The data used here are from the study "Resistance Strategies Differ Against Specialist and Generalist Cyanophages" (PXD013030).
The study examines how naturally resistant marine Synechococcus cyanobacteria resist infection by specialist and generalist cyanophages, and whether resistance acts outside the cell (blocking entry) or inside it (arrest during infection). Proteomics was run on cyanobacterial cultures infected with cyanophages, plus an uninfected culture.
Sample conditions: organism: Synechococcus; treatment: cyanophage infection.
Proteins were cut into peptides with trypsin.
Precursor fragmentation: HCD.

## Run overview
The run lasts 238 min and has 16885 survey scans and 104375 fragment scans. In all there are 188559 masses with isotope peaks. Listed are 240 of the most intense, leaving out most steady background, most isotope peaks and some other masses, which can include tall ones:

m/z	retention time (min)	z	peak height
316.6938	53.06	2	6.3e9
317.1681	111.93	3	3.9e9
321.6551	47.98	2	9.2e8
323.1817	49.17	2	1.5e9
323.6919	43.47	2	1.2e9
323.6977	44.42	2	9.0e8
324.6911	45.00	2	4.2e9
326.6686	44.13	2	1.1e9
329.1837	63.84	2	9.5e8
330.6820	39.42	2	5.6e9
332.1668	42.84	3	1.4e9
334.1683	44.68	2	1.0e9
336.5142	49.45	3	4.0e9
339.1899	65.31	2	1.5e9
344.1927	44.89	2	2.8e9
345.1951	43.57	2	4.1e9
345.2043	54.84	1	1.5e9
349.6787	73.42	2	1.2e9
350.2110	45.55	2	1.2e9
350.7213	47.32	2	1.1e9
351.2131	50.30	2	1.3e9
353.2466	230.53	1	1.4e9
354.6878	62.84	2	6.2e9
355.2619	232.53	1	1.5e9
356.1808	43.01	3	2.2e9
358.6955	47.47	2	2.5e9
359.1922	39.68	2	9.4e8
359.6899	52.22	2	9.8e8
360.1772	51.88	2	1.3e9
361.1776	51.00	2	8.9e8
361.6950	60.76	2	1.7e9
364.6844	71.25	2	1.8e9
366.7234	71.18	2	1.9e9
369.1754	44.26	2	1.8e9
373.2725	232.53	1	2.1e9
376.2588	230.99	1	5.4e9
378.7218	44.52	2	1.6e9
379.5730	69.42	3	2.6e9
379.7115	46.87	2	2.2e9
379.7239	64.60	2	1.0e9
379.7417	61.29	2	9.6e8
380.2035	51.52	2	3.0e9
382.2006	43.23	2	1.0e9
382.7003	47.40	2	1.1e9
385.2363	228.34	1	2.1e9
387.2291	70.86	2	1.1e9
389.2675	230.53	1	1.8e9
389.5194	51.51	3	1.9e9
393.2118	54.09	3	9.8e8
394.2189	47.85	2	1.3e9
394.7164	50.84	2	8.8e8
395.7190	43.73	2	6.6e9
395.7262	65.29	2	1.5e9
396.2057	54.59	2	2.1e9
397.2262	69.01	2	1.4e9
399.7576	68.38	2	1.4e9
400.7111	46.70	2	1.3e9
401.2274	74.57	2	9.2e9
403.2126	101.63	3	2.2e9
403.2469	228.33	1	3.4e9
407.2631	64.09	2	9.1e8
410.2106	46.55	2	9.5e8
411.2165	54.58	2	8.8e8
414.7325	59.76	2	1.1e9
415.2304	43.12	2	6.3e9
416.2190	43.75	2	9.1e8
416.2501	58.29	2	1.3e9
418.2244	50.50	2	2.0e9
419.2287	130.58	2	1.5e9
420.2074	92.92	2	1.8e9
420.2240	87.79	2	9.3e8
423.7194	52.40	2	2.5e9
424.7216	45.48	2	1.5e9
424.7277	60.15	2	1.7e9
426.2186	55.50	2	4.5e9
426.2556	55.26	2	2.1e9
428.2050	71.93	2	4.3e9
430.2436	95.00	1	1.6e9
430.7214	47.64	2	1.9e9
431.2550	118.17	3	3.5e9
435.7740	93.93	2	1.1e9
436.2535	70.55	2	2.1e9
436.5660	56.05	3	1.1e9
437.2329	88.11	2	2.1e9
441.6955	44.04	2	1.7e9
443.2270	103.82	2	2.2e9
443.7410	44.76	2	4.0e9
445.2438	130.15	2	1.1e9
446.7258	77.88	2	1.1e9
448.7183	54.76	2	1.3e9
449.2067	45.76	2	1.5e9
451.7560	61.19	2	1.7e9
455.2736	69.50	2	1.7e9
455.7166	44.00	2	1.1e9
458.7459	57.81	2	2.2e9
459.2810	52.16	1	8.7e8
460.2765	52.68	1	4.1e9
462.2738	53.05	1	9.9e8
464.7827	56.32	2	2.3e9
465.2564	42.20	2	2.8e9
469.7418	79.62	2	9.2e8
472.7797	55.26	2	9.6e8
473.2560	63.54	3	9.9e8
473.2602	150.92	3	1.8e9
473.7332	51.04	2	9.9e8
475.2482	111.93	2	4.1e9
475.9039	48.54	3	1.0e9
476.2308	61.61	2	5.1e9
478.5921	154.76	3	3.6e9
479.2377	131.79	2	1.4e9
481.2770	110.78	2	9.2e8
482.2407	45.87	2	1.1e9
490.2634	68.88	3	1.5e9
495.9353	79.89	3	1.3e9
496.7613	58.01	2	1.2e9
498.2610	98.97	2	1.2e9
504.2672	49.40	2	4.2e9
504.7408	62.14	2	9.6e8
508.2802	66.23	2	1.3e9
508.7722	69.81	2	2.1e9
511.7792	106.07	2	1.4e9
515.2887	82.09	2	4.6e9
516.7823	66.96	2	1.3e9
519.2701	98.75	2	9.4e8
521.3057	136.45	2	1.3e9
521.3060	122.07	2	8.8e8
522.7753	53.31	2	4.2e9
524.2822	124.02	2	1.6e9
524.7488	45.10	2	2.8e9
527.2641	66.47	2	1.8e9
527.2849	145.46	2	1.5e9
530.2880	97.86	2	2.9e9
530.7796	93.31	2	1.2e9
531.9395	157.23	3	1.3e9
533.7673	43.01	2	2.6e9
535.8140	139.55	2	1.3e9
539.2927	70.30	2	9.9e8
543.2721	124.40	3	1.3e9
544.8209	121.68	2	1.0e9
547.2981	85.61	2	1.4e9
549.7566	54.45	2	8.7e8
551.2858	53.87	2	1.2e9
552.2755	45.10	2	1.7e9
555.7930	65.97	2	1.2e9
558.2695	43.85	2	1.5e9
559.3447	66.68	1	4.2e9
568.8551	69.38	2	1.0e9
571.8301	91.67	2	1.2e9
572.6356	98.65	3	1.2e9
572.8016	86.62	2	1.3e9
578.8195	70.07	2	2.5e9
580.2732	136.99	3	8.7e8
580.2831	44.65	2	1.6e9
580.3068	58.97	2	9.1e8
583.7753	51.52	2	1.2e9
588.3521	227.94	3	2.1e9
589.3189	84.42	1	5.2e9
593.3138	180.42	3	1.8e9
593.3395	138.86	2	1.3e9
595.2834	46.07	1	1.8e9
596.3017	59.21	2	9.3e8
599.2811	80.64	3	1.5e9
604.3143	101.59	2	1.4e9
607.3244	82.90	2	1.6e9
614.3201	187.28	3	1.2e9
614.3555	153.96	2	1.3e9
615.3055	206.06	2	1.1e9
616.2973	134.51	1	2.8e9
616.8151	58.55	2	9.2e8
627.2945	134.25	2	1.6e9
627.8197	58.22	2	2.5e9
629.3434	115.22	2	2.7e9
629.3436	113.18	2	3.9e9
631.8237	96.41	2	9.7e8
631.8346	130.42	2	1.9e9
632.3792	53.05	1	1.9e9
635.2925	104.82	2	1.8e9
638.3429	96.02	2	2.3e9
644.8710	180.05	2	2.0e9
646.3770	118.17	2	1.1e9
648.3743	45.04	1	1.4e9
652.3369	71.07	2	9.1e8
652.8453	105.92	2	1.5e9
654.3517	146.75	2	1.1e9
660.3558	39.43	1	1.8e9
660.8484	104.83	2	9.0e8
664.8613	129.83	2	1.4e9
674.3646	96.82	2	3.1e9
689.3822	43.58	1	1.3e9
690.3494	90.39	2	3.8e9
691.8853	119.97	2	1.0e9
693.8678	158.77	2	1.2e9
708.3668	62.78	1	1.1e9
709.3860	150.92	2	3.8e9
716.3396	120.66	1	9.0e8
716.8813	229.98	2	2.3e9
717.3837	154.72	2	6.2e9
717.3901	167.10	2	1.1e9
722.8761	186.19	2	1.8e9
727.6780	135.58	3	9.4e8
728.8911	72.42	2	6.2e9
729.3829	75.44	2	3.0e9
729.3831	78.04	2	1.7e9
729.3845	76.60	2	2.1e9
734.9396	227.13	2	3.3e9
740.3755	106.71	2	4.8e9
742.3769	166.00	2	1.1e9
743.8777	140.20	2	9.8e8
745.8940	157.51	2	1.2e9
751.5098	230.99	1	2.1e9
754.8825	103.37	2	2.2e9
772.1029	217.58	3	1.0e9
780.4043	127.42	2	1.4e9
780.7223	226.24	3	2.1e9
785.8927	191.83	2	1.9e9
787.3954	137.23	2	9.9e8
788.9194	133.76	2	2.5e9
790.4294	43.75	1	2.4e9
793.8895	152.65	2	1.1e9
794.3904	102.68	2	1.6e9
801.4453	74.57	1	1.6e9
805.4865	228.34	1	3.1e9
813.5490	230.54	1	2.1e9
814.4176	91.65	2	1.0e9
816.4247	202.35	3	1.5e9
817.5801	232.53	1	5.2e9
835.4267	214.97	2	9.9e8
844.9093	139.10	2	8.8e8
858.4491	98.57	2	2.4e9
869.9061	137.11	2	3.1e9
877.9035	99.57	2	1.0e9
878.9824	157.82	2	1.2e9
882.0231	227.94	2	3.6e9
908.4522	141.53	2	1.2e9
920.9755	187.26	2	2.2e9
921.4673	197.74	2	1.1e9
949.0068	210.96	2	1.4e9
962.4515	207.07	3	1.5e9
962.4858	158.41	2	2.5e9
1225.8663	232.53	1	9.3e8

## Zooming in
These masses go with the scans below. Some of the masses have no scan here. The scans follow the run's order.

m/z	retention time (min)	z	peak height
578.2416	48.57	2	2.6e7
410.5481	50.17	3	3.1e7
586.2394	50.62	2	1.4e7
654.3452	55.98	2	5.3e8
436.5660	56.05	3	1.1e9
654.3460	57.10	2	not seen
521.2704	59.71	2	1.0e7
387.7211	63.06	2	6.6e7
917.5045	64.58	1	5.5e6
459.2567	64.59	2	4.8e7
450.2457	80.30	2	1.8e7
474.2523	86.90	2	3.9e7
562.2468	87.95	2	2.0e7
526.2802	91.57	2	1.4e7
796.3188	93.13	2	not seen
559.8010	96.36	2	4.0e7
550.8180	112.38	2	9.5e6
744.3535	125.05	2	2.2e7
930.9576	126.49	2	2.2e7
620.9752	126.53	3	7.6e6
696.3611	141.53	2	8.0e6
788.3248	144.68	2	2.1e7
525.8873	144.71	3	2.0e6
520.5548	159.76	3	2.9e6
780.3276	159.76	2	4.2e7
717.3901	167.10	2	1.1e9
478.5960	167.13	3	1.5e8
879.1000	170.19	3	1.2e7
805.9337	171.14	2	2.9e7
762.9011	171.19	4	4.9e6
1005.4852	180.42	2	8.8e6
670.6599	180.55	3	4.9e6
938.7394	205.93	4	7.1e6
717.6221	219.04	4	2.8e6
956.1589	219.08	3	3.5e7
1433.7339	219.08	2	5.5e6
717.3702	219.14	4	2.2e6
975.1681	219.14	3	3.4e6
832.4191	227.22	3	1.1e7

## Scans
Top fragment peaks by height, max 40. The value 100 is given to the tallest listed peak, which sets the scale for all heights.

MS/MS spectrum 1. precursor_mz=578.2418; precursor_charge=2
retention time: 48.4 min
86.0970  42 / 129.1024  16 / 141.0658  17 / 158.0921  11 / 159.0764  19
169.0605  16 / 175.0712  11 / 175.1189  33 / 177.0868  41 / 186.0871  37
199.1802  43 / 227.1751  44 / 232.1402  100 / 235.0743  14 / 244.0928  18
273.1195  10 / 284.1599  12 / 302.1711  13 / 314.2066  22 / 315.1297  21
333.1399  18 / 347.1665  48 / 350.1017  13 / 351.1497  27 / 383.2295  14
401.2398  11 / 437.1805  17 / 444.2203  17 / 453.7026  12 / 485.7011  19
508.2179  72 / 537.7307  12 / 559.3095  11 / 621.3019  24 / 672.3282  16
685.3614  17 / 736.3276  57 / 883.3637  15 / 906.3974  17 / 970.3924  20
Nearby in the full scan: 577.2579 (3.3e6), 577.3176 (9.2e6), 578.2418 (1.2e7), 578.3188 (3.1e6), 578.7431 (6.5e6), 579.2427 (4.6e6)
Ions assigned:
ion	m/z
y1 +R	175.1189
y3 +M[+15.9949]D	437.1805
y4 +A	508.2179
y5 +I	621.3019
y6 +D	736.3276
y7 +M[+15.9949]	883.3637
y8 +S	970.3924
y8++	485.7011
b2 +AN	186.0871
b3 +S	273.1195
y4-CH4SO	444.2203
y6-CH4SO	672.3282
y8-CH4SO	906.3974
y8-CH4SO++	453.7026
b2-NH3	169.0605
a2	158.0921
int. SM[+15.9949]D	350.1017
immonium L/I	86.0970
Leading candidate: ANSM[+15.9949]DIAM[+15.9949]DR
How sure: confident, 99%
Runners-up: -

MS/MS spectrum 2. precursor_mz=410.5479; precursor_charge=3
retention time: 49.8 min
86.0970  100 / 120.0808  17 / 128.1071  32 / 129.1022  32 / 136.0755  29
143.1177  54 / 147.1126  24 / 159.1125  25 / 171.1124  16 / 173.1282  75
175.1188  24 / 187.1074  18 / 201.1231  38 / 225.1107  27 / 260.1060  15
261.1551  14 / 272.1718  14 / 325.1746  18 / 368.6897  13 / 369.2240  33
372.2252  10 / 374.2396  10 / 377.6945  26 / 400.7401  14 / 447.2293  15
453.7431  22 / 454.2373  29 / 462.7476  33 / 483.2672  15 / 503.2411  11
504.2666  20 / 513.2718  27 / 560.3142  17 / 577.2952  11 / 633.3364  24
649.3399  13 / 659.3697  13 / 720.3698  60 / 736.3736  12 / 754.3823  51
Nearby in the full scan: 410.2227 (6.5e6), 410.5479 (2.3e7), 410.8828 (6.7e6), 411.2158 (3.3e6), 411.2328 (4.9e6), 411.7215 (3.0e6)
Ions assigned:
ion	m/z
y1 +K	147.1126
y8++	462.7476
y9++ +T	513.2718
b5	504.2666
y1-H2O	129.1022
y5-H2O	649.3399
y5-H2O++	325.1746
y8-H2O++	453.7431
y8-NH3++	454.2373
immonium L/I	86.0970
immonium F	120.0808
Leading candidate: TTTVTGIEMFK with an M+2 precursor
How sure: doubtful, 30%
Runners-up: -

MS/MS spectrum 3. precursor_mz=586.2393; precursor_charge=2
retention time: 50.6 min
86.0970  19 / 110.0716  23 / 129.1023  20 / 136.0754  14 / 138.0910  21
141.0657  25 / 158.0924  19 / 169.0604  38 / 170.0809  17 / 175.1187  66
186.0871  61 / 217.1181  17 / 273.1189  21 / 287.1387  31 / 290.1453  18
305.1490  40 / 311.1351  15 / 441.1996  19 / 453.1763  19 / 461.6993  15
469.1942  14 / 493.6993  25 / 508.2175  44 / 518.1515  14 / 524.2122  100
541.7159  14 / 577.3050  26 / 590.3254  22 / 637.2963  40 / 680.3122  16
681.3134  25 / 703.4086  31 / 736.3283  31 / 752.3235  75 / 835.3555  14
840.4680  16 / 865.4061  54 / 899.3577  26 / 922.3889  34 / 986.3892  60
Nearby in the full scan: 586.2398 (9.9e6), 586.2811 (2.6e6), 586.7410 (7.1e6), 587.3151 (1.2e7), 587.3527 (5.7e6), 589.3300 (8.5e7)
Relative to scan 1, this peptide measures about 15.99 Da heavier. The peaks in common include that scan's b2, b3, y1, y4 and y6. Shifted by that mass, divided by the ion's charge: that scan's y7 to 899.3577, y8 to 986.3892, y8++ to 493.6993.
Ions assigned:
ion	m/z
y1 +R	175.1187
y2 +D	290.1453
y4 +AM[+15.9949]	508.2175
y6 +DI	736.3283
y7 +M[+31.9898]	899.3577
y8 +S	986.3892
y8++	493.6993
b2 +AN	186.0871
b3 +S	273.1189
y7-CH4SO	835.3555
y8-CH4SO	922.3889
y8-CH4SO++	461.6993
y9-H2O++	541.7159
b2-NH3	169.0604
a2	158.0924
immonium L/I	86.0970
Leading candidate: ANSM[+31.9898]DIAM[+15.9949]DR
How sure: fairly confident, 90%
Runners-up: -

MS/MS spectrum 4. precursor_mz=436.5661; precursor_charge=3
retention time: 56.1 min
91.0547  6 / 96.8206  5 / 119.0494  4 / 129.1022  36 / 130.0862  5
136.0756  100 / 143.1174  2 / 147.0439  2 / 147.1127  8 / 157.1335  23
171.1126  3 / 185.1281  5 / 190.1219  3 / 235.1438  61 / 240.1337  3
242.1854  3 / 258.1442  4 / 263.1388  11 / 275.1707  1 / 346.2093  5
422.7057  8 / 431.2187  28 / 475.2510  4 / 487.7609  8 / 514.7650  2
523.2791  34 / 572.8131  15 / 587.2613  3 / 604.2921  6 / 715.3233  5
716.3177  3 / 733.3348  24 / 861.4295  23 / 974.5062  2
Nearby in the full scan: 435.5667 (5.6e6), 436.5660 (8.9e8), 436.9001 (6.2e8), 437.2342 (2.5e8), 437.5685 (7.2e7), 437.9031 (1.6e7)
Ions assigned:
ion	m/z
y1 +K	147.1127
y2 +Q	275.1707
y3 +A	346.2093
y4 +E	475.2510
y5 +E	604.2921
y6 +E	733.3348
y7 +K	861.4295
y7++	431.2187
y8 +I	974.5062
y8++	487.7609
y9++ +A	523.2791
y10++ +V	572.8131
b2 +YV	263.1388
y1-H2O	129.1022
y1-NH3	130.0862
y2-NH3	258.1442
y5-NH3	587.2613
y6-H2O	715.3233
y7-NH3++	422.7057
y9-NH3++	514.7650
a2	235.1438
int. VA-CO	143.1174
int. AI-CO	157.1335
int. VA	171.1126
int. AI	185.1281
int. IK	242.1854
immonium Y	136.0756
Leading candidate: YVAIKEEEAQK
How sure: confident, 99%
Runners-up: -

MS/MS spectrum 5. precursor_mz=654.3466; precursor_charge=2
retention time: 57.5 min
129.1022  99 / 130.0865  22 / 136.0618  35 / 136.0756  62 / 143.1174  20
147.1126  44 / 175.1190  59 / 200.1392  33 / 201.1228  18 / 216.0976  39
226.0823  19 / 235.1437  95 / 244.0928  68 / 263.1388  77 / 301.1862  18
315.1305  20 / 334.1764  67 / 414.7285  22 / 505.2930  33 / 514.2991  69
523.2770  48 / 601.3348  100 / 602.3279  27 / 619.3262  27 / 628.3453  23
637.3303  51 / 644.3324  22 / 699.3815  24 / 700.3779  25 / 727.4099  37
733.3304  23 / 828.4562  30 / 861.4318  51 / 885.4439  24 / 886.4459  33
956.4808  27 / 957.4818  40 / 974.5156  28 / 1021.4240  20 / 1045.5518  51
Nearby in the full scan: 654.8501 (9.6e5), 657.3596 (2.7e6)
The same neutral mass as scan 4, in a different charge state. The peaks in common include scan 4's b2, y1, y6, y7, y8 and y9++.
Ions assigned:
ion	m/z
y1 +K	147.1126
y6	733.3304
y7 +K	861.4318
y8 +I	974.5156
y9 +A	1045.5518
y9++	523.2770
b2 +YV	263.1388
b3 +A	334.1764
y1-H2O	129.1022
y1-NH3	130.0865
y8-NH3	957.4818
a2	235.1437
immonium Y	136.0756
Leading candidate: YVAIKEEEAQK
How sure: confident, 98%
Runners-up: -

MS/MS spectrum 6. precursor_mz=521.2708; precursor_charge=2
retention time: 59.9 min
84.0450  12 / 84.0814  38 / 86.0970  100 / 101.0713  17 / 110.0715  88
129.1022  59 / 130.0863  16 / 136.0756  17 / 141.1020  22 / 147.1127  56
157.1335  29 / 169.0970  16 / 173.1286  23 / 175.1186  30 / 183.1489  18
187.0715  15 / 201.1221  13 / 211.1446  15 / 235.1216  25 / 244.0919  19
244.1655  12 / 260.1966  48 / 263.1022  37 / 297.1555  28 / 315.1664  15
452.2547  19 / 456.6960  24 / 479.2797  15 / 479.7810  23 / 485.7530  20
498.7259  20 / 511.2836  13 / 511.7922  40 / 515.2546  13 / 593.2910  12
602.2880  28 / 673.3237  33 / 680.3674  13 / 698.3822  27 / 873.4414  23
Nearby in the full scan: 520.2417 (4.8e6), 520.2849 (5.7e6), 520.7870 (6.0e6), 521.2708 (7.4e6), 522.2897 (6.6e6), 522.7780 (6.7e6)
Ions assigned:
ion	m/z
y1 +R	175.1186
y5	515.2546
y6 +S	602.2880
y7 +A	673.3237
y9 +SL	873.4414
y10++ +P	485.7530
b2 +AP	169.0970
a2	141.1020
immonium L/I	86.0970
Leading candidate: APSLASGPADR
How sure: confident, 99%
Runners-up: -

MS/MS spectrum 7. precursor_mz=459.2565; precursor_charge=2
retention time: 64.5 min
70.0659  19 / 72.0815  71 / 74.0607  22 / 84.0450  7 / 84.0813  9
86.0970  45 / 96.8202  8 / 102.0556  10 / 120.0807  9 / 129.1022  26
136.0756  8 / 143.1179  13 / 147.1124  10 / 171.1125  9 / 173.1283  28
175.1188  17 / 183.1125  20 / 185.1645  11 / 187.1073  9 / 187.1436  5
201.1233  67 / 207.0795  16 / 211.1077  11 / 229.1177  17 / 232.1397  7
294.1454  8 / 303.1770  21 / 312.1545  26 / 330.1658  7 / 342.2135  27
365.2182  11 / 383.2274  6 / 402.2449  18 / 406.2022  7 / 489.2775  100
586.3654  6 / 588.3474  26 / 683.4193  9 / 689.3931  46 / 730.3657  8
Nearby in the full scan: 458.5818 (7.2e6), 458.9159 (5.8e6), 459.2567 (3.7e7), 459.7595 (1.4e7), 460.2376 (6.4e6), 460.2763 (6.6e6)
Ions assigned:
ion	m/z
y1 +R	175.1188
y2 +G	232.1397
y3 +A	303.1770
y4 +V	402.2449
y5 +S	489.2775
y6 +V	588.3474
y7 +T	689.3931
b2 +EV	229.1177
b3 +T	330.1658
b2-H2O	211.1077
b3-H2O	312.1545
a1	102.0556
a2	201.1233
int. VA-CO	143.1179
int. VA	171.1125
int. VS	187.1073
immonium V	72.0815
immonium T	74.0607
immonium E-H2O	84.0450
Leading candidate: EVTVSVAGR
How sure: confident, 99%
Runners-up: -

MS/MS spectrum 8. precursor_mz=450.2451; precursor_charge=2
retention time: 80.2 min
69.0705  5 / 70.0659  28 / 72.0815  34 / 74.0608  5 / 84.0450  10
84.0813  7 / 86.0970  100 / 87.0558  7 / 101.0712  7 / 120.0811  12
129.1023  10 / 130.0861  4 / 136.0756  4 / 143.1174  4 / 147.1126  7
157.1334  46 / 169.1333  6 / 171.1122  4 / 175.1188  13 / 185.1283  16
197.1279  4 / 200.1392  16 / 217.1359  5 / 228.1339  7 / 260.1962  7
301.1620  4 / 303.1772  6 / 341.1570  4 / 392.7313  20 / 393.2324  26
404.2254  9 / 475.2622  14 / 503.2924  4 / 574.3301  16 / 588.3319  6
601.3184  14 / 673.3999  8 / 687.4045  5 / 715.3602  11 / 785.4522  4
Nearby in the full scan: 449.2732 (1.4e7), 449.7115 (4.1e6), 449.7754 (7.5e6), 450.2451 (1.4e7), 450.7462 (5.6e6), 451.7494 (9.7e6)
Ions assigned:
ion	m/z
y1 +K	147.1126
y2 +L	260.1962
y5 +PED	601.3184
y5++	301.1620
y6 +N	715.3602
b2 +AI	185.1283
y1-H2O	129.1023
y1-NH3	130.0861
a2	157.1334
int. IN-CO	200.1392
int. IN	228.1339
immonium P	70.0659
immonium E-H2O	84.0450
immonium K-NH3	84.0813
immonium L/I	86.0970
immonium N	87.0558
Leading candidate: AINPEDLK
How sure: confident, 98%
Runners-up: -

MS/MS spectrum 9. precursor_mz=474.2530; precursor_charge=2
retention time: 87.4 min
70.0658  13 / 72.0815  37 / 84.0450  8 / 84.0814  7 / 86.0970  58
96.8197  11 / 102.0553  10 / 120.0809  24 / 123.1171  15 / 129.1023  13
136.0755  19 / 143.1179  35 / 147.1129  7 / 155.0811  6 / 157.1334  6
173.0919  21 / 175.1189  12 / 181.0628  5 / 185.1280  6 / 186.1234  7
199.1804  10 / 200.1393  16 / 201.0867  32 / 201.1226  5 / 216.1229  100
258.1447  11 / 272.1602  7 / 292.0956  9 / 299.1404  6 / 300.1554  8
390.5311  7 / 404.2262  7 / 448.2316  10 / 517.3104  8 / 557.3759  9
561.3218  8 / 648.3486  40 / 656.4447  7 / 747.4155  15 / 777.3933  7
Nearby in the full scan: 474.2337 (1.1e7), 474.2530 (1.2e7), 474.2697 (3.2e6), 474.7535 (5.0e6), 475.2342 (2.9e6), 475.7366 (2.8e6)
Ions assigned:
ion	m/z
y1 +R	175.1189
y3 +IC[+57.0215]	448.2316
y4 +L	561.3218
y5 +S	648.3486
y6 +V	747.4155
b2 +AE	201.0867
b3 +V	300.1554
a2	173.0919
a3	272.1602
immonium V	72.0815
immonium E-H2O	84.0450
immonium L/I	86.0970
immonium E	102.0553
Leading candidate: AEVSLIC[+57.0215]R
How sure: confident, 99%
Runners-up: -

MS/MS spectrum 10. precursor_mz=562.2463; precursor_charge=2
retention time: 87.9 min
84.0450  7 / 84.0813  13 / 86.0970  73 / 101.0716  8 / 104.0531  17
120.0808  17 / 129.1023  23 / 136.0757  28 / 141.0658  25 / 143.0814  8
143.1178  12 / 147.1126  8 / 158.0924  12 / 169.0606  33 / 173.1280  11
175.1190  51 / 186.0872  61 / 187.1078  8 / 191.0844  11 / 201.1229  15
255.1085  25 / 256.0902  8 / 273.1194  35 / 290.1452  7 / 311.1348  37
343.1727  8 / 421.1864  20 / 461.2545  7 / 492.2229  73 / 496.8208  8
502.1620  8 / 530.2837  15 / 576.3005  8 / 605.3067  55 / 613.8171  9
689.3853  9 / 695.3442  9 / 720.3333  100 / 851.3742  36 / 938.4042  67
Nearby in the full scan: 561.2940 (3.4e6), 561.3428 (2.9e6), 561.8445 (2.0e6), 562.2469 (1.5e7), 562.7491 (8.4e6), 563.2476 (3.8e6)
Relative to scan 1, the neutral mass is about 31.99 Da lighter. Recurring here: scan 1's b2, b3 and y1. Moved by the same mass: scan 1's y7 to 851.3742, y8 to 938.4042.
Ions assigned:
ion	m/z
y1 +R	175.1190
y2 +D	290.1452
y3 +M	421.1864
y4 +A	492.2229
y5 +I	605.3067
y6 +D	720.3333
y7 +M	851.3742
y8 +S	938.4042
b2 +AN	186.0872
b3 +S	273.1194
b2-NH3	169.0606
b3-H2O	255.1085
b3-NH3	256.0902
b5-NH3	502.1620
a2	158.0924
immonium L/I	86.0970
immonium M	104.0531
Leading candidate: ANSMDIAMDR
How sure: confident, 99%
Runners-up: -

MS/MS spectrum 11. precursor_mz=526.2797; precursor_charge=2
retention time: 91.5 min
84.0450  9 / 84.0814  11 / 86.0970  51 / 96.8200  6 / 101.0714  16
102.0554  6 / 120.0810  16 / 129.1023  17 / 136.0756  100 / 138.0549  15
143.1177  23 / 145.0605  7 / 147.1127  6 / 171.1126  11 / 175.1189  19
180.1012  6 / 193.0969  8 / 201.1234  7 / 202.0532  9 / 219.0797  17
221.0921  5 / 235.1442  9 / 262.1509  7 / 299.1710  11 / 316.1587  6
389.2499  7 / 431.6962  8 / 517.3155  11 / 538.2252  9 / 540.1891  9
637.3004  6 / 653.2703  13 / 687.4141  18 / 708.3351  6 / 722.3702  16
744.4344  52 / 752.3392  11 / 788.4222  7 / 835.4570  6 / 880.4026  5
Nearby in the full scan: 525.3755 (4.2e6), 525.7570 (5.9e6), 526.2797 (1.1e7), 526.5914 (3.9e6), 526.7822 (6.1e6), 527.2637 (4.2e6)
Ions assigned:
ion	m/z
y1 +R	175.1189
y3 +TI	389.2499
y6 +GLQ	687.4141
y7 +G	744.4344
b2 +SG	145.0605
int. GL-CO	143.1177
int. GL	171.1126
int. GY-CO	193.0969
int. GY	221.0921
int. GLQ	299.1710
immonium Q-NH3	84.0450
immonium L/I	86.0970
immonium Q	101.0714
immonium Y	136.0756
Leading candidate: SGYGGLQTIR
How sure: confident, 99%
Runners-up: -

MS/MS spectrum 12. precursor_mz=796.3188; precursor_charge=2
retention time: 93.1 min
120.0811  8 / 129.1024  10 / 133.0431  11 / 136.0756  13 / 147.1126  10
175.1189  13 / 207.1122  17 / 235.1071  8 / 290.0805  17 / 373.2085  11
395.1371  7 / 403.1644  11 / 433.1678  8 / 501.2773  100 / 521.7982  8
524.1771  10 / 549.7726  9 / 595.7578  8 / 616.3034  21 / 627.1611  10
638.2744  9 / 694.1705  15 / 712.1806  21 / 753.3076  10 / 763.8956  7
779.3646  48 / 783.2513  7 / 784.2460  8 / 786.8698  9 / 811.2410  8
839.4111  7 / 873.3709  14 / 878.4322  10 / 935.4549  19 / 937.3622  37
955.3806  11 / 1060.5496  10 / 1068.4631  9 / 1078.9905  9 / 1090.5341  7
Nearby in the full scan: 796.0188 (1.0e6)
Ions assigned:
ion	m/z
y1 +K	147.1126
y6	638.2744
y7 +D	753.3076
y8 +W[+15.9949]	955.3806
y9 +L	1068.4631
b2 +SF	235.1071
b3 +C[+57.0215]	395.1371
b4 +E	524.1771
y1-H2O	129.1024
y8-H2O	937.3622
a2	207.1122
int. C[+57.0215]EL	403.1644
immonium F	120.0811
immonium C(cam)	133.0431
Leading candidate: SFC[+57.0215]ELW[+15.9949]DSGEM[+15.9949]AK
How sure: fairly confident, 90%
Runners-up: -

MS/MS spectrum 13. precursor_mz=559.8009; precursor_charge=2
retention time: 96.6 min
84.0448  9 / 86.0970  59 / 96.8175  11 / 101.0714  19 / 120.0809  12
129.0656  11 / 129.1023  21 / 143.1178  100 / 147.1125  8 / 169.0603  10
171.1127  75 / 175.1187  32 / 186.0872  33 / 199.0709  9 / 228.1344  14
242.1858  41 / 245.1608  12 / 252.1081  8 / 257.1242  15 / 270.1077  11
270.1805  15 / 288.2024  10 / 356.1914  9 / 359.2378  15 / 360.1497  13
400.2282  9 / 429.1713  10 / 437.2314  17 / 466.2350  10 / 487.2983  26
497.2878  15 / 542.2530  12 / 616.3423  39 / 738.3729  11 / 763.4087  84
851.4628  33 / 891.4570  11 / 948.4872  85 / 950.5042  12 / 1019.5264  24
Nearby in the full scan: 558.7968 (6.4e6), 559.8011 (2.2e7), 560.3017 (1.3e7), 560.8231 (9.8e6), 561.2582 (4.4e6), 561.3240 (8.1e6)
Ions assigned:
ion	m/z
y1 +R	175.1187
y2 +L	288.2024
y3 +A	359.2378
y4 +Q	487.2983
y5 +E	616.3423
y6 +F	763.4087
y8 +GQ	948.4872
y9 +A	1019.5264
b2 +VA	171.1127
b3 +G	228.1344
b4 +Q	356.1914
y7-H2O++	437.2314
y8-NH3++	466.2350
a2	143.1178
int. AG	129.0656
int. GQ	186.0872
int. AGQ	257.1242
immonium E-H2O	84.0448
immonium L/I	86.0970
immonium Q	101.0714
immonium F	120.0809
Leading candidate: VAGQFEQALR
How sure: confident, 99%
Runners-up: -

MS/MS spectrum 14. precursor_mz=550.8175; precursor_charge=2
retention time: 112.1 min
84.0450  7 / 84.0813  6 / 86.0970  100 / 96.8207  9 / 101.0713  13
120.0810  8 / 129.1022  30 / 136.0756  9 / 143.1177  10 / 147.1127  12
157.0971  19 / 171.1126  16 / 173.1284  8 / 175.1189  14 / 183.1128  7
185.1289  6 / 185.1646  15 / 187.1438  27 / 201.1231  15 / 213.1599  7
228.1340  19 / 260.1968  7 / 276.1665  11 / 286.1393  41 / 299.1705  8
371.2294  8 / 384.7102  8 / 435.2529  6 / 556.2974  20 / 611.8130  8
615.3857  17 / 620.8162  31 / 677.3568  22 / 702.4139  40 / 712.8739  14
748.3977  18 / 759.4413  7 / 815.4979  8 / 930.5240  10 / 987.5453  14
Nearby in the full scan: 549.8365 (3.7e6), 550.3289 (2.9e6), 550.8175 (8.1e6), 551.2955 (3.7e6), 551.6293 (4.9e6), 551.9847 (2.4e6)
Ions assigned:
ion	m/z
y1 +K	147.1127
y2 +L	260.1968
y6	615.3857
y7 +S	702.4139
y8 +L	815.4979
y9 +D	930.5240
y10 +G	987.5453
b2 +LG	171.1126
b3 +D	286.1393
y1-H2O	129.1022
a2	143.1177
int. LS-CO	173.1284
int. LS-H2O	183.1128
int. LS	201.1231
int. GQI	299.1705
immonium Q-NH3	84.0450
immonium K-NH3	84.0813
immonium L/I	86.0970
immonium Q	101.0713
Leading candidate: LGDLSGGQILK
How sure: confident, 99%
Runners-up: -

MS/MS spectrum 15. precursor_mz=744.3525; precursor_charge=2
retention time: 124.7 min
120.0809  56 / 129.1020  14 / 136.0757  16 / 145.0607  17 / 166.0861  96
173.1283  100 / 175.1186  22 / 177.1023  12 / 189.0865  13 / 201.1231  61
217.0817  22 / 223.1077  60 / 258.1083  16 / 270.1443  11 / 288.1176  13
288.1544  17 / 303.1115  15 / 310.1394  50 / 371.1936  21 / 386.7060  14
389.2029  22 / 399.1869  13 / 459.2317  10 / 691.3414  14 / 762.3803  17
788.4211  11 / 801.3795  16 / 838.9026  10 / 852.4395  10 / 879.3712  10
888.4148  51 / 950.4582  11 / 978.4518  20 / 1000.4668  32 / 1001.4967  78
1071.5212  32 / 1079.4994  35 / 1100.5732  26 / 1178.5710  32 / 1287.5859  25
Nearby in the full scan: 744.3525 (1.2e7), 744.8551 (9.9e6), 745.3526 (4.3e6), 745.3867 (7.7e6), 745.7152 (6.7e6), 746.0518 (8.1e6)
Ions assigned:
ion	m/z
y1 +F	166.0861
y2 +G	223.1077
y3 +S	310.1394
y9	1000.4668
y12 +SEA	1287.5859
b2 +SL	201.1231
b3 +S	288.1544
b9	950.4582
b10 +E	1079.4994
b11 +V	1178.5710
b3-H2O	270.1443
b4-H2O	399.1869
a2	173.1283
int. SG	145.0607
int. SE-CO	189.0865
int. SE	217.0817
int. EAG	258.1083
int. SEA	288.1176
immonium F	120.0809
immonium Y	136.0757
Leading candidate: SLSEAGNKYEVSGF
How sure: confident, 99%
Runners-up: -

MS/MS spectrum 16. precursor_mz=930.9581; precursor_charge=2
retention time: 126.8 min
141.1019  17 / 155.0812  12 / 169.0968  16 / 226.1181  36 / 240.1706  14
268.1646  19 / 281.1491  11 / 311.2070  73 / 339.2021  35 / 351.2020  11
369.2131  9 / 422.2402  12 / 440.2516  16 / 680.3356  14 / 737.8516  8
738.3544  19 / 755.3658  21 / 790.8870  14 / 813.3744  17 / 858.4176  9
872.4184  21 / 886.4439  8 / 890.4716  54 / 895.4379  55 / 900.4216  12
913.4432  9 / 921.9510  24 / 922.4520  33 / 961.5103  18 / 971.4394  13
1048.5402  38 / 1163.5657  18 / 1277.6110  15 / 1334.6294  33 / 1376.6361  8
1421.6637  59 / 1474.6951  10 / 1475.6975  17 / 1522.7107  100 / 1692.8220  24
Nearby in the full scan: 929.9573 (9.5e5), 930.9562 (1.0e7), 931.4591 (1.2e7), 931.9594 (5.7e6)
Ions assigned:
ion	m/z
y2 +YV	281.1491
y6	680.3356
y8 +PL	890.4716
y9 +A	961.5103
y10 +S	1048.5402
y11 +D	1163.5657
y12 +N	1277.6110
y13 +G	1334.6294
y14 +S	1421.6637
y15 +T	1522.7107
y17 +GI	1692.8220
y18++ +P	895.4379
b2 +AP	169.0968
b3 +G	226.1181
b4 +I	339.2021
b5 +T	440.2516
b9	813.3744
b11 +SA	971.4394
b16++	755.3658
b17++ +A	790.8870
b18++ +Y	872.4184
b5-H2O	422.2402
a2	141.1019
a4	311.2070
prec-H2O++	921.9510
prec-NH3++	922.4520
int. PG	155.0812
int. PGI	268.1646
int. PGIT	369.2131
Leading candidate: APGITSGNDSAPLRGDAYV
How sure: confident, 99%
Runners-up: -

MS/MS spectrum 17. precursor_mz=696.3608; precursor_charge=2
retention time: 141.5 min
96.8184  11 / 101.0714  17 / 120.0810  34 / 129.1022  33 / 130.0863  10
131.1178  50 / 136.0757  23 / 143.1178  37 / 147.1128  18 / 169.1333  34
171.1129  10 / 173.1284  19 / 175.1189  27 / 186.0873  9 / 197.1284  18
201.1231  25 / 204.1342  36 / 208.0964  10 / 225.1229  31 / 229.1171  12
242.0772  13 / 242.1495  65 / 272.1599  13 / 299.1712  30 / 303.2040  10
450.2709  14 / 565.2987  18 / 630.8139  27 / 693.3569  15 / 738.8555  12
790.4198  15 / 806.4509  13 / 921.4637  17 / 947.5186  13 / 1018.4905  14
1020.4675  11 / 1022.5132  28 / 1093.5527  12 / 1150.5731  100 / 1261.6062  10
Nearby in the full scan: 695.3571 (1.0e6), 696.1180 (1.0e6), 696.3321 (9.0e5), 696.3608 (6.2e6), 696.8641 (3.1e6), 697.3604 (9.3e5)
Ions assigned:
ion	m/z
y1 +K	147.1128
y2 +G	204.1342
y3 +V	303.2040
y4 +F	450.2709
y5 +D	565.2987
y6 +Q	693.3569
y8 +DL	921.4637
y9 +T	1022.5132
y10 +A	1093.5527
y11 +G	1150.5731
b2 +IQ	242.1495
b3 +G	299.1712
y1-H2O	129.1022
y1-NH3	130.0863
y12-NH3	1261.6062
y12-H2O++	630.8139
b2-NH3	225.1229
int. QG	186.0873
int. DL-CO	201.1231
int. DL	229.1171
immonium Q	101.0714
immonium F	120.0810
Leading candidate: IQGATDLQDFVGK
How sure: confident, 99%
Runners-up: -

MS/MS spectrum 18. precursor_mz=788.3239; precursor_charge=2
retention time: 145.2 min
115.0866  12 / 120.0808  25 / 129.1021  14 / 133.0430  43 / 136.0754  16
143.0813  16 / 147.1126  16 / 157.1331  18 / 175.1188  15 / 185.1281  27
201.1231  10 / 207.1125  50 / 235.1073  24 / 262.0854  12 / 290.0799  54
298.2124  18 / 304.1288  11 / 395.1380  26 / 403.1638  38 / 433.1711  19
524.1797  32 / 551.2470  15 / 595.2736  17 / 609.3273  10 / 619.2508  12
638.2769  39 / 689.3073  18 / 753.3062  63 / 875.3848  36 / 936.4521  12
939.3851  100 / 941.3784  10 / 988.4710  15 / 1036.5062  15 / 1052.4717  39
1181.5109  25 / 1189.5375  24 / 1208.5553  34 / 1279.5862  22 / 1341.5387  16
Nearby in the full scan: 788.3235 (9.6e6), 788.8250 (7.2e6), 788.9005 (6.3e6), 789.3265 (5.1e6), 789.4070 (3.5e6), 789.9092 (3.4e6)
Compared with scan 12, this peptide measures about 15.99 Da lighter. Shared peaks include that scan's b2, b3, b4, y1, y6 and y7. Shifted by that mass: that scan's y8 to 939.3851, y9 to 1052.4717.
Ions assigned:
ion	m/z
y1 +K	147.1126
y5	551.2470
y6 +S	638.2769
y7 +D	753.3062
y8 +W	939.3851
y9 +L	1052.4717
y10 +E	1181.5109
y11 +C[+57.0215]	1341.5387
b2 +SF	235.1073
b3 +C[+57.0215]	395.1380
b4 +E	524.1797
y1-H2O	129.1021
y2-NH3	201.1231
y7-CH4SO	689.3073
y8-CH4SO	875.3848
y9-CH4SO	988.4710
b5-H2O	619.2508
a2	207.1125
int. C[+57.0215]E-CO	262.0854
int. C[+57.0215]E	290.0799
int. C[+57.0215]EL	403.1638
immonium F	120.0808
immonium C(cam)	133.0430
Leading candidate: SFC[+57.0215]ELWDSGEM[+15.9949]AK
How sure: confident, 99%
Runners-up: -

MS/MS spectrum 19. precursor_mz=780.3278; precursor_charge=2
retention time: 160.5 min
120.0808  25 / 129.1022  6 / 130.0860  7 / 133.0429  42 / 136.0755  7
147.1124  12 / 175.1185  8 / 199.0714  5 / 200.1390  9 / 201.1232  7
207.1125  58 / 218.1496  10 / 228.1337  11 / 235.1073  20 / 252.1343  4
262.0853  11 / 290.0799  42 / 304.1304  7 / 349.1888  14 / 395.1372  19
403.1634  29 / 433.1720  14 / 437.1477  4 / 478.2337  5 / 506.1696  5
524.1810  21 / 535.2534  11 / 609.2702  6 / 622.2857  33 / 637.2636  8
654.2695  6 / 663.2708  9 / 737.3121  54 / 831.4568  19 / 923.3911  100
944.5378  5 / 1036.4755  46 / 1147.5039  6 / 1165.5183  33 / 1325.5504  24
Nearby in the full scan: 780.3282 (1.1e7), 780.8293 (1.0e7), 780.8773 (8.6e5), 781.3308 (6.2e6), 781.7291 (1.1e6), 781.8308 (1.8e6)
Compared with scan 18, the neutral mass is about 15.99 Da lighter. Shared peaks include that scan's b2, b3, b4 and y1. Moved by the same mass: that scan's y5 to 535.2534, y6 to 622.2857, y7 to 737.3121, y8 to 923.3911, y9 to 1036.4755.
Ions assigned:
ion	m/z
y1 +K	147.1124
y2 +A	218.1496
y3 +M	349.1888
y4 +E	478.2337
y5 +G	535.2534
y6 +S	622.2857
y7 +D	737.3121
y8 +W	923.3911
y9 +L	1036.4755
y10 +E	1165.5183
y11 +C[+57.0215]	1325.5504
y11++	663.2708
b2 +SF	235.1073
b3 +C[+57.0215]	395.1372
b4 +E	524.1810
b5 +L	637.2636
y1-H2O	129.1022
y1-NH3	130.0860
y2-H2O	200.1390
y2-NH3	201.1232
y10-H2O	1147.5039
y11-H2O++	654.2695
b4-H2O	506.1696
a2	207.1125
a5	609.2702
int. C[+57.0215]E-CO	262.0853
int. C[+57.0215]E	290.0799
int. C[+57.0215]EL	403.1634
int. FC[+57.0215]E	437.1477
immonium F	120.0808
immonium C(cam)	133.0429
Leading candidate: SFC[+57.0215]ELWDSGEMAK
How sure: confident, 99%
Runners-up: -

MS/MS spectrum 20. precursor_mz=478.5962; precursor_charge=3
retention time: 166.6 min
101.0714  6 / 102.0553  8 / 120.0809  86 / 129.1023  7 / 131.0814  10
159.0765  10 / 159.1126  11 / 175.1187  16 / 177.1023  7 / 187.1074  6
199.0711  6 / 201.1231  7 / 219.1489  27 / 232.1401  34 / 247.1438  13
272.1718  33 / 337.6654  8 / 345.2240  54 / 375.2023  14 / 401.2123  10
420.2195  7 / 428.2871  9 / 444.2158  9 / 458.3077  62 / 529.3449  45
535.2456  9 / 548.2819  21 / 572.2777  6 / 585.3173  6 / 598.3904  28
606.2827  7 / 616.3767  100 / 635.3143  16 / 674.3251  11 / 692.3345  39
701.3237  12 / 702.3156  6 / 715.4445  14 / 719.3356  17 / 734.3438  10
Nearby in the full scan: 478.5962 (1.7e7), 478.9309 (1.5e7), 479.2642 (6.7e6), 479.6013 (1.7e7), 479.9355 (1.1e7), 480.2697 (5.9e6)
Ions assigned:
ion	m/z
y1 +R	175.1187
y2 +G	232.1401
y3 +L	345.2240
y4 +L	458.3077
y5 +A	529.3449
y6 +S	616.3767
y7 +V	715.4445
b2 +FV	247.1438
b3 +Q	375.2023
b7	719.3356
y12-H2O++	585.3173
b6-H2O	572.2777
b7-H2O	701.3237
a2	219.1489
int. SA-CO	131.0814
int. SA	159.0765
immonium Q	101.0714
immonium E	102.0553
immonium F	120.0809
Leading candidate: FVQAGSEVSALLGR
How sure: confident, 99%
Runners-up: -
Likely also present: SVITTVVGAADSASR/3 at m/z 478.59, with b2 187.1074, y4 420.2195, y5 535.2456, y6 606.2827, y8 734.3438

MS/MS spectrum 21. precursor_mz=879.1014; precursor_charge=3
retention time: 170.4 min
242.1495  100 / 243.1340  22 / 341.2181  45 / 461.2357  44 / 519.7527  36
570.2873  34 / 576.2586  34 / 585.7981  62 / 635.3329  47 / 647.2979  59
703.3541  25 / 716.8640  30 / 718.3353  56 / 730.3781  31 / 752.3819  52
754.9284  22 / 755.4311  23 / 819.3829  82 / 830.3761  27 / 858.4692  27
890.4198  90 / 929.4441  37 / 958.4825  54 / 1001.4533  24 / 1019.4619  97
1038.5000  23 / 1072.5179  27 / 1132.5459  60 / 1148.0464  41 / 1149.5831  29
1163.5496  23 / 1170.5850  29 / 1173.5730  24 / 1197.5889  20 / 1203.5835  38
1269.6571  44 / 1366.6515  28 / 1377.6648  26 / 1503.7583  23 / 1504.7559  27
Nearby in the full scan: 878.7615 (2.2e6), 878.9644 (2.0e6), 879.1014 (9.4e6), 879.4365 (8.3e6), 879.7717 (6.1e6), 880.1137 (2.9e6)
Ions assigned:
ion	m/z
y4	461.2357
y5 +D	576.2586
y6 +A	647.2979
y7 +A	718.3353
y8 +T	819.3829
y9 +A	890.4198
y10 +E	1019.4619
y11 +I	1132.5459
y12 +A	1203.5835
y13 +Y	1366.6515
y21++	1148.0464
y22++ +V	1197.5889
b2 +IQ	242.1495
b3 +V	341.2181
b10	1170.5850
b10++	585.7981
b11 +V	1269.6571
b11++	635.3329
b12++ +Y	716.8640
b13 +A	1503.7583
b13++	752.3819
y10-H2O	1001.4533
int. IE	243.1340
b13 13C	1504.7559
Leading candidate: IQVPFRDGEQVYAIEATAADGEQK
How sure: confident, 99%
Runners-up: -

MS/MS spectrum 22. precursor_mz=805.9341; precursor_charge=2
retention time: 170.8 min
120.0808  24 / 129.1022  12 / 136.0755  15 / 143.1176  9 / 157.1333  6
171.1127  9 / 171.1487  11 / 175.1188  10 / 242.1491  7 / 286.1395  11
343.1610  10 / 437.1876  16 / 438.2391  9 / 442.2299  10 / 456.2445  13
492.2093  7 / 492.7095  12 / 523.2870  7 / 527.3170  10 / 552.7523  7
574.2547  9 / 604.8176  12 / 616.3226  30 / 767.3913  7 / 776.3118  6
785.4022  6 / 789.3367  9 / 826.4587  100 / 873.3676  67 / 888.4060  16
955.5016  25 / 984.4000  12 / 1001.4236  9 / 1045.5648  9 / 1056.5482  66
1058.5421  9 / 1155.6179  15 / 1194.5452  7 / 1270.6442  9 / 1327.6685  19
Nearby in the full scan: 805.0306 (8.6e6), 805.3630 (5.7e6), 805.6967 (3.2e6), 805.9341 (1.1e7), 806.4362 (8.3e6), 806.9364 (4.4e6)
Ions assigned:
ion	m/z
y1 +R	175.1188
y5	616.3226
y7 +PL	826.4587
y8 +E	955.5016
y9 +T	1056.5482
y10 +V	1155.6179
y11 +D	1270.6442
y12 +G	1327.6685
b2 +LG	171.1127
b5 +IGD	456.2445
b8 +VTE	785.4022
b8-H2O	767.3913
a2	143.1176
int. IGD	286.1395
int. GIGD	343.1610
Leading candidate: LGIGDVTEPLPLAC[+57.0215]R
How sure: confident, 99%
Runners-up: -

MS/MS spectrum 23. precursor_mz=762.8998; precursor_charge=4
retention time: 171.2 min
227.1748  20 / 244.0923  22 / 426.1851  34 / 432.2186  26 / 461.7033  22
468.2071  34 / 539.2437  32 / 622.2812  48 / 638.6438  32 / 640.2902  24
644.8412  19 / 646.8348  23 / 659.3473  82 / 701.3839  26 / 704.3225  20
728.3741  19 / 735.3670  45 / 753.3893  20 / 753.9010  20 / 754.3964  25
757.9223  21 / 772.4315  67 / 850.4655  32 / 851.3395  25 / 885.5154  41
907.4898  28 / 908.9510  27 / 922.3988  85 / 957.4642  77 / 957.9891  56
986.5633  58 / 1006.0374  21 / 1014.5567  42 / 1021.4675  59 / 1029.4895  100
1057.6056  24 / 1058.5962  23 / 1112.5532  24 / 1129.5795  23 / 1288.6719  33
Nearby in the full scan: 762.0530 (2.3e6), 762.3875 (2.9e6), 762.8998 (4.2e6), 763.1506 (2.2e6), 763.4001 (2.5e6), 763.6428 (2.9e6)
Ions assigned:
ion	m/z
y12	1288.6719
y12++	644.8412
y13++ +I	701.3839
y14++ +L	757.9223
y16++ +GQ	850.4655
y17++ +N	907.4898
y19++ +LT	1014.5567
b6	704.3225
b7++ +M[+15.9949]	426.1851
b8 +A	922.3988
b8++	461.7033
b9 +V	1021.4675
y19-NH3++	1006.0374
b9-CH4SO	957.4642
int. DAG	244.0923
Leading candidate: KAM[+15.9949]LEDM[+15.9949]AVLTNGQLITEDAGLKLENAK
How sure: fairly confident, 90%
Runners-up: -

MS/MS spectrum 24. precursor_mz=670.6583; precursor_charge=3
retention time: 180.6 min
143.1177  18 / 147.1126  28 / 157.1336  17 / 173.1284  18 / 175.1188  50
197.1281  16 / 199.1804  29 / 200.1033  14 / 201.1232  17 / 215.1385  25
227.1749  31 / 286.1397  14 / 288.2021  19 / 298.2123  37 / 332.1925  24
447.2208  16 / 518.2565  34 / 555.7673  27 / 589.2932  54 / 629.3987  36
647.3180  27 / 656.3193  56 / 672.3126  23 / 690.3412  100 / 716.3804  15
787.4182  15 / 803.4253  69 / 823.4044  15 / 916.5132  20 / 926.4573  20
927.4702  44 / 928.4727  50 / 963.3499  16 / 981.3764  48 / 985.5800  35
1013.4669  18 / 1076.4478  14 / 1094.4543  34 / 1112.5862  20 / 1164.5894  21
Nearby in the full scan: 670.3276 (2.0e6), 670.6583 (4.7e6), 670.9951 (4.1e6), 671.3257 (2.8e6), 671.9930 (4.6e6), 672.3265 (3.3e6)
Ions assigned:
ion	m/z
y1 +K	147.1126
y3 +GQ	332.1925
y4 +D	447.2208
y5 +A	518.2565
y6 +A	589.2932
y7 +T	690.3412
y8 +L	803.4253
y9 +L	916.5132
y18++	926.4573
b10	981.3764
b11 +L	1094.4543
b11-H2O	1076.4478
int. LT-H2O	197.1281
int. LL-CO	199.1804
int. LT	215.1385
int. LL	227.1749
Leading candidate: TGYTGEDGAELLLTAADGQK
How sure: confident, 99%
Runners-up: -

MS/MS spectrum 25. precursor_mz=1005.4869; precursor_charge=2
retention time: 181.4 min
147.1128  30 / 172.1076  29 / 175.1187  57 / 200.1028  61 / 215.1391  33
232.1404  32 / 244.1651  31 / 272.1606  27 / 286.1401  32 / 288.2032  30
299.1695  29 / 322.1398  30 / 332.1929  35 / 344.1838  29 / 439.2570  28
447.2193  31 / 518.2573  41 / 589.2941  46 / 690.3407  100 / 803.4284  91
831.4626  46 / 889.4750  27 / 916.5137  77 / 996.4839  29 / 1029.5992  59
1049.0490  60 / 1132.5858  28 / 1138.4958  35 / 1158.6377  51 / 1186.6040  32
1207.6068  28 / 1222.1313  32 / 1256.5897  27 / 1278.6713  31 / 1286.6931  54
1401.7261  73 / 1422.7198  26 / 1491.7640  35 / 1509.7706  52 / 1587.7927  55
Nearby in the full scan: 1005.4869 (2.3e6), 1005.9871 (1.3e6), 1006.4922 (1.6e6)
Same neutral mass as scan 24, at another charge. Shared peaks include scan 24's y1, y3, y4, y5, y6, y7, y8 and y9.
Ions assigned:
ion	m/z
y1 +K	147.1128
y3 +GQ	332.1929
y4 +D	447.2193
y5 +A	518.2573
y6 +A	589.2941
y7 +T	690.3407
y8 +L	803.4284
y9 +L	916.5137
y10 +L	1029.5992
y11 +E	1158.6377
y13 +GA	1286.6931
y14 +D	1401.7261
y16 +GE	1587.7927
b3 +TGY	322.1398
prec-H2O++	996.4839
int. LT	215.1391
Leading candidate: TGYTGEDGAELLLTAADGQK
How sure: confident, 99%
Runners-up: -

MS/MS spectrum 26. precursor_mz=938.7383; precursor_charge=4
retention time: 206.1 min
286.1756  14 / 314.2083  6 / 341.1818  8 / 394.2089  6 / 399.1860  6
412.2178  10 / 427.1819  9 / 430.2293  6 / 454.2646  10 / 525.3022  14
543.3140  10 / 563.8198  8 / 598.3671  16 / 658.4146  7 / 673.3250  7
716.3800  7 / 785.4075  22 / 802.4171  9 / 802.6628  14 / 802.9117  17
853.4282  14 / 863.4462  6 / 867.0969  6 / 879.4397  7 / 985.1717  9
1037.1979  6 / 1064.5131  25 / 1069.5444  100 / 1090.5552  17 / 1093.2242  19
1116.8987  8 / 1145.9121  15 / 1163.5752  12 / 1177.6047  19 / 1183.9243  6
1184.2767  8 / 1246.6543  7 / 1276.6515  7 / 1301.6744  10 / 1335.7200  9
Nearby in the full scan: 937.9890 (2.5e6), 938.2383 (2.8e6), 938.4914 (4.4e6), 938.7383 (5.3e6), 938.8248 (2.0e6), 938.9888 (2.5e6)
Ions assigned:
ion	m/z
y6	598.3671
y11++	563.8198
y22++	1177.6047
y22+++	785.4075
y27+++	985.1717
y29+++ +GV	1037.1979
y30+++ +P	1069.5444
y31+++ +A	1093.2242
y32+++ +A	1116.8987
y33+++ +S	1145.9121
b3 +SLL	314.2083
b6 +SAA	543.3140
b5-H2O	454.2646
b6-H2O	525.3022
Leading candidate: SLLSAAPGVELIEDPATNRFPMPTDVTGRDPVAVGR with an M+3 precursor
How sure: fairly confident, 90%
Runners-up: -

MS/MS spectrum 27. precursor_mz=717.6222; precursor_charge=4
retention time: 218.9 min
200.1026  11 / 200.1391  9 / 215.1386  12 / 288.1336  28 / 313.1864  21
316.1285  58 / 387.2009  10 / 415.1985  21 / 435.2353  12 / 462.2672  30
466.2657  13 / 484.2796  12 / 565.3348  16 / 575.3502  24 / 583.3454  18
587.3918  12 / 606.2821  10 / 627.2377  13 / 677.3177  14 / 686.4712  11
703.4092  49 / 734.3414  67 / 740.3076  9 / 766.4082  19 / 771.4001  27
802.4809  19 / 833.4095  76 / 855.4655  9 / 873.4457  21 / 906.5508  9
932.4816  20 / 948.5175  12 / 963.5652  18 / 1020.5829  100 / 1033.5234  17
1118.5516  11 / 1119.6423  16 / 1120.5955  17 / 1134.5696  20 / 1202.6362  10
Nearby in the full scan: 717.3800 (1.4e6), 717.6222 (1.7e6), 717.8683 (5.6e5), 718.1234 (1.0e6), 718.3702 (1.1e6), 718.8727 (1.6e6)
Ions assigned:
ion	m/z
y4	462.2672
y5 +L	575.3502
y6 +Q	703.4092
y7 +V	802.4809
y11	1202.6362
y14++ +PNQ	771.4001
b3 +ALQ	313.1864
b8	766.4082
b5-NH3	466.2657
int. PNQDGD	627.2377
Leading candidate: ALQIGDPAPDFSLPNQDGDLVQLSSLR with an M+1 precursor
How sure: fairly confident, 90%
Runners-up: -

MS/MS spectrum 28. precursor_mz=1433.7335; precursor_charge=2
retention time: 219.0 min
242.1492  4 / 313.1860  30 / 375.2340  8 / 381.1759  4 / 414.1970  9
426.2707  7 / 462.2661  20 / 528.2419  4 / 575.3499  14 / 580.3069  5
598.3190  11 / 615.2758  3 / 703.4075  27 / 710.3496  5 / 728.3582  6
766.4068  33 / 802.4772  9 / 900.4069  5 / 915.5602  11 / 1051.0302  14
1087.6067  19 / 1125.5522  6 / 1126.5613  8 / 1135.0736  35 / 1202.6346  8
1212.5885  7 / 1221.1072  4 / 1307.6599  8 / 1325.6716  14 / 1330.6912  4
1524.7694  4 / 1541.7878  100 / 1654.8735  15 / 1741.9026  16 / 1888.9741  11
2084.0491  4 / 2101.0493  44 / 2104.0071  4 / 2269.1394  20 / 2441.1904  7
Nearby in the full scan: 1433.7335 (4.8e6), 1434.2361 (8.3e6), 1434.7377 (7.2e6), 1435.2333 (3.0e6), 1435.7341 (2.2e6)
Ions assigned:
ion	m/z
y3 +SLR	375.2340
y4 +S	462.2661
y5 +L	575.3499
y6 +Q	703.4075
y7 +V	802.4772
y8 +L	915.5602
y10 +GD	1087.6067
y11 +D	1202.6346
y12 +Q	1330.6912
y14 +PN	1541.7878
y15 +L	1654.8735
y16 +S	1741.9026
y17 +F	1888.9741
y19 +PD	2101.0493
y19++	1051.0302
y21 +PA	2269.1394
y21++	1135.0736
y23 +GD	2441.1904
y23++	1221.1072
b3 +ALQ	313.1860
b4 +I	426.2707
b6 +GD	598.3190
b8 +PA	766.4068
b11 +PDF	1125.5522
b12 +S	1212.5885
b13 +L	1325.6716
y14-NH3	1524.7694
y21-NH3++	1126.5613
b6-H2O	580.3069
b13-H2O	1307.6599
int. LQ	242.1492
int. DPAP	381.1759
int. QIGD	414.1970
int. PAPDF	528.2419
int. PAPDFS	615.2758
Leading candidate: ALQIGDPAPDFSLPNQDGDLVQLSSLR
How sure: confident, 99%
Runners-up: -

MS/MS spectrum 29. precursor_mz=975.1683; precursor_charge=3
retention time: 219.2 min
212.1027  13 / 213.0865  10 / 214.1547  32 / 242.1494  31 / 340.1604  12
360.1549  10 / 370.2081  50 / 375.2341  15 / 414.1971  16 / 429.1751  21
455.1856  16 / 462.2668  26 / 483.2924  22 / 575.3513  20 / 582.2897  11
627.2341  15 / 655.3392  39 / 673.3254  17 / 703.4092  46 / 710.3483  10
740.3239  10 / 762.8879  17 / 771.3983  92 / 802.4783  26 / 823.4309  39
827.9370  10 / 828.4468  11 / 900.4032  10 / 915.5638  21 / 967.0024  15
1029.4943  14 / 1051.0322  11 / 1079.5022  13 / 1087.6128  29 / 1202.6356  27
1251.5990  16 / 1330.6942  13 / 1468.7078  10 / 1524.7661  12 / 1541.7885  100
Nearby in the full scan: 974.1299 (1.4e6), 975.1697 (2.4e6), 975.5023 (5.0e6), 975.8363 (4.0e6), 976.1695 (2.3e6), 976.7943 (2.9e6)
Relative to scan 28, this peptide measures about 57.03 Da heavier. The peaks in common include scan 28's y6, y7, y8, y10, y11, y12, y14 and y19++. Shifted by that mass: that scan's b3 to 370.2081, b4 to 483.2924, b6 to 655.3392, b8 to 823.4309.
Ions assigned:
ion	m/z
y3 +SLR	375.2341
y4 +S	462.2668
y5 +L	575.3513
y6 +Q	703.4092
y7 +V	802.4783
y8 +L	915.5638
y10 +GD	1087.6128
y11 +D	1202.6356
y12 +Q	1330.6942
y14 +PN	1541.7885
y14++	771.3983
y15++ +L	827.9370
y19++	1051.0322
b2 +[+57.0215]-AL	242.1494
b3 +Q	370.2081
b4 +I	483.2924
b6 +GD	655.3392
b8 +PA	823.4309
y14-NH3	1524.7661
y14-NH3++	762.8879
b12-H2O	1251.5990
a2	214.1547
int. PN	212.1027
int. DP	213.0865
int. PNQ	340.1604
int. PDF	360.1549
int. QIGD	414.1971
int. PNQD	455.1856
int. PNQDGD	627.2341
Leading candidate: [+57.0215]-ALQIGDPAPDFSLPNQDGDLVQLSSLR
How sure: leaning, 75%
Runners-up: -

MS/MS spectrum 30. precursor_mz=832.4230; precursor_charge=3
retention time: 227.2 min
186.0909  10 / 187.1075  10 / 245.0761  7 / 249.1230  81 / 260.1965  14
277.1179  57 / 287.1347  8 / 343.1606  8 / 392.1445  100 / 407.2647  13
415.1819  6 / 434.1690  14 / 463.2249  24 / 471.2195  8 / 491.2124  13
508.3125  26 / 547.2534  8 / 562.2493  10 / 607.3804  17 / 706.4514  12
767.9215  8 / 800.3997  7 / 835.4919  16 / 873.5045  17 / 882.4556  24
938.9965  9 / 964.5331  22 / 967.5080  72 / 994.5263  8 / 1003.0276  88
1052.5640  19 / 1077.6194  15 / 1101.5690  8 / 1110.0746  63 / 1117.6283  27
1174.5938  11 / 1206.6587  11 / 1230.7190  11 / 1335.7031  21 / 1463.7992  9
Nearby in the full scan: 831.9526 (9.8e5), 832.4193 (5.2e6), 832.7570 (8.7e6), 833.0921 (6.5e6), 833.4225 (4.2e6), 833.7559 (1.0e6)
Ions assigned:
ion	m/z
y2 +LK	260.1965
y3 +F	407.2647
y4 +T	508.3125
y5 +V	607.3804
y6 +V	706.4514
y7 +E	835.4919
y8 +E	964.5331
y9 +L	1077.6194
y10 +E	1206.6587
y11 +E	1335.7031
y12 +K	1463.7992
y13++ +A	767.9215
y15++ +ND	882.4556
y16++ +I	938.9965
y17++ +G	967.5080
y18++ +A	1003.0276
y19++ +V	1052.5640
y20++ +D	1110.0746
y21++ +E	1174.5938
b2 +FE	277.1179
b3 +D	392.1445
b4 +V	491.2124
b5 +A	562.2493
y20-NH3++	1101.5690
a2	249.1230
int. ED	245.0761
int. IND	343.1606
int. EDVA	415.1819
Leading candidate: FEDVAGINDAKEELEEVVTFLK
How sure: confident, 99%
Runners-up: -

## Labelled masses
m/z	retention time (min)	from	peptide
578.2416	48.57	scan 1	ANSM[+15.9949]DIAM[+15.9949]DR
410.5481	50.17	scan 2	TTTVTGIEMFK with an M+2 precursor (only a guess)
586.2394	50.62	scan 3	ANSM[+31.9898]DIAM[+15.9949]DR
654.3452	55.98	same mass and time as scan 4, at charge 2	YVAIKEEEAQK
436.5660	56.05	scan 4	YVAIKEEEAQK
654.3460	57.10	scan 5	YVAIKEEEAQK
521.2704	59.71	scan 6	APSLASGPADR
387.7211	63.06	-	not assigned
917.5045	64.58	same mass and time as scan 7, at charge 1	EVTVSVAGR
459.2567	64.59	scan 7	EVTVSVAGR
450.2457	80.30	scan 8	AINPEDLK
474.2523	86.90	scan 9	AEVSLIC[+57.0215]R
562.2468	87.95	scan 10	ANSMDIAMDR
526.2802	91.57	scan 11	SGYGGLQTIR
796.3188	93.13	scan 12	SFC[+57.0215]ELW[+15.9949]DSGEM[+15.9949]AK
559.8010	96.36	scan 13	VAGQFEQALR
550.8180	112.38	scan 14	LGDLSGGQILK
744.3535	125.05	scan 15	SLSEAGNKYEVSGF
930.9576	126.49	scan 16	APGITSGNDSAPLRGDAYV
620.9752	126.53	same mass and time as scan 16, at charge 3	APGITSGNDSAPLRGDAYV
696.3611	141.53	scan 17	IQGATDLQDFVGK
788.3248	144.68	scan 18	SFC[+57.0215]ELWDSGEM[+15.9949]AK
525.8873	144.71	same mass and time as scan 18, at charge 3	SFC[+57.0215]ELWDSGEM[+15.9949]AK
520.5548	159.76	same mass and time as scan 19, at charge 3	SFC[+57.0215]ELWDSGEMAK
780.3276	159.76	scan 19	SFC[+57.0215]ELWDSGEMAK
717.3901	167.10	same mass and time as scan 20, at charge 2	FVQAGSEVSALLGR
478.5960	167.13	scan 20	FVQAGSEVSALLGR
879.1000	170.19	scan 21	IQVPFRDGEQVYAIEATAADGEQK
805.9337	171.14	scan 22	LGIGDVTEPLPLAC[+57.0215]R
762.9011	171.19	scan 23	KAM[+15.9949]LEDM[+15.9949]AVLTNGQLITEDAGLKLENAK
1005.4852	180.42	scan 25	TGYTGEDGAELLLTAADGQK
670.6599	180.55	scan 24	TGYTGEDGAELLLTAADGQK
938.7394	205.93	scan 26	SLLSAAPGVELIEDPATNRFPMPTDVTGRDPVAVGR with an M+3 precursor
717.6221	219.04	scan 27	ALQIGDPAPDFSLPNQDGDLVQLSSLR with an M+1 precursor
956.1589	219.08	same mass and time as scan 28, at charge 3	ALQIGDPAPDFSLPNQDGDLVQLSSLR
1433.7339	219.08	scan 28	ALQIGDPAPDFSLPNQDGDLVQLSSLR
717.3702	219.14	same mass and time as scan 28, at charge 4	ALQIGDPAPDFSLPNQDGDLVQLSSLR
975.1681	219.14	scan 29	[+57.0215]-ALQIGDPAPDFSLPNQDGDLVQLSSLR (uncertain)
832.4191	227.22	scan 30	FEDVAGINDAKEELEEVVTFLK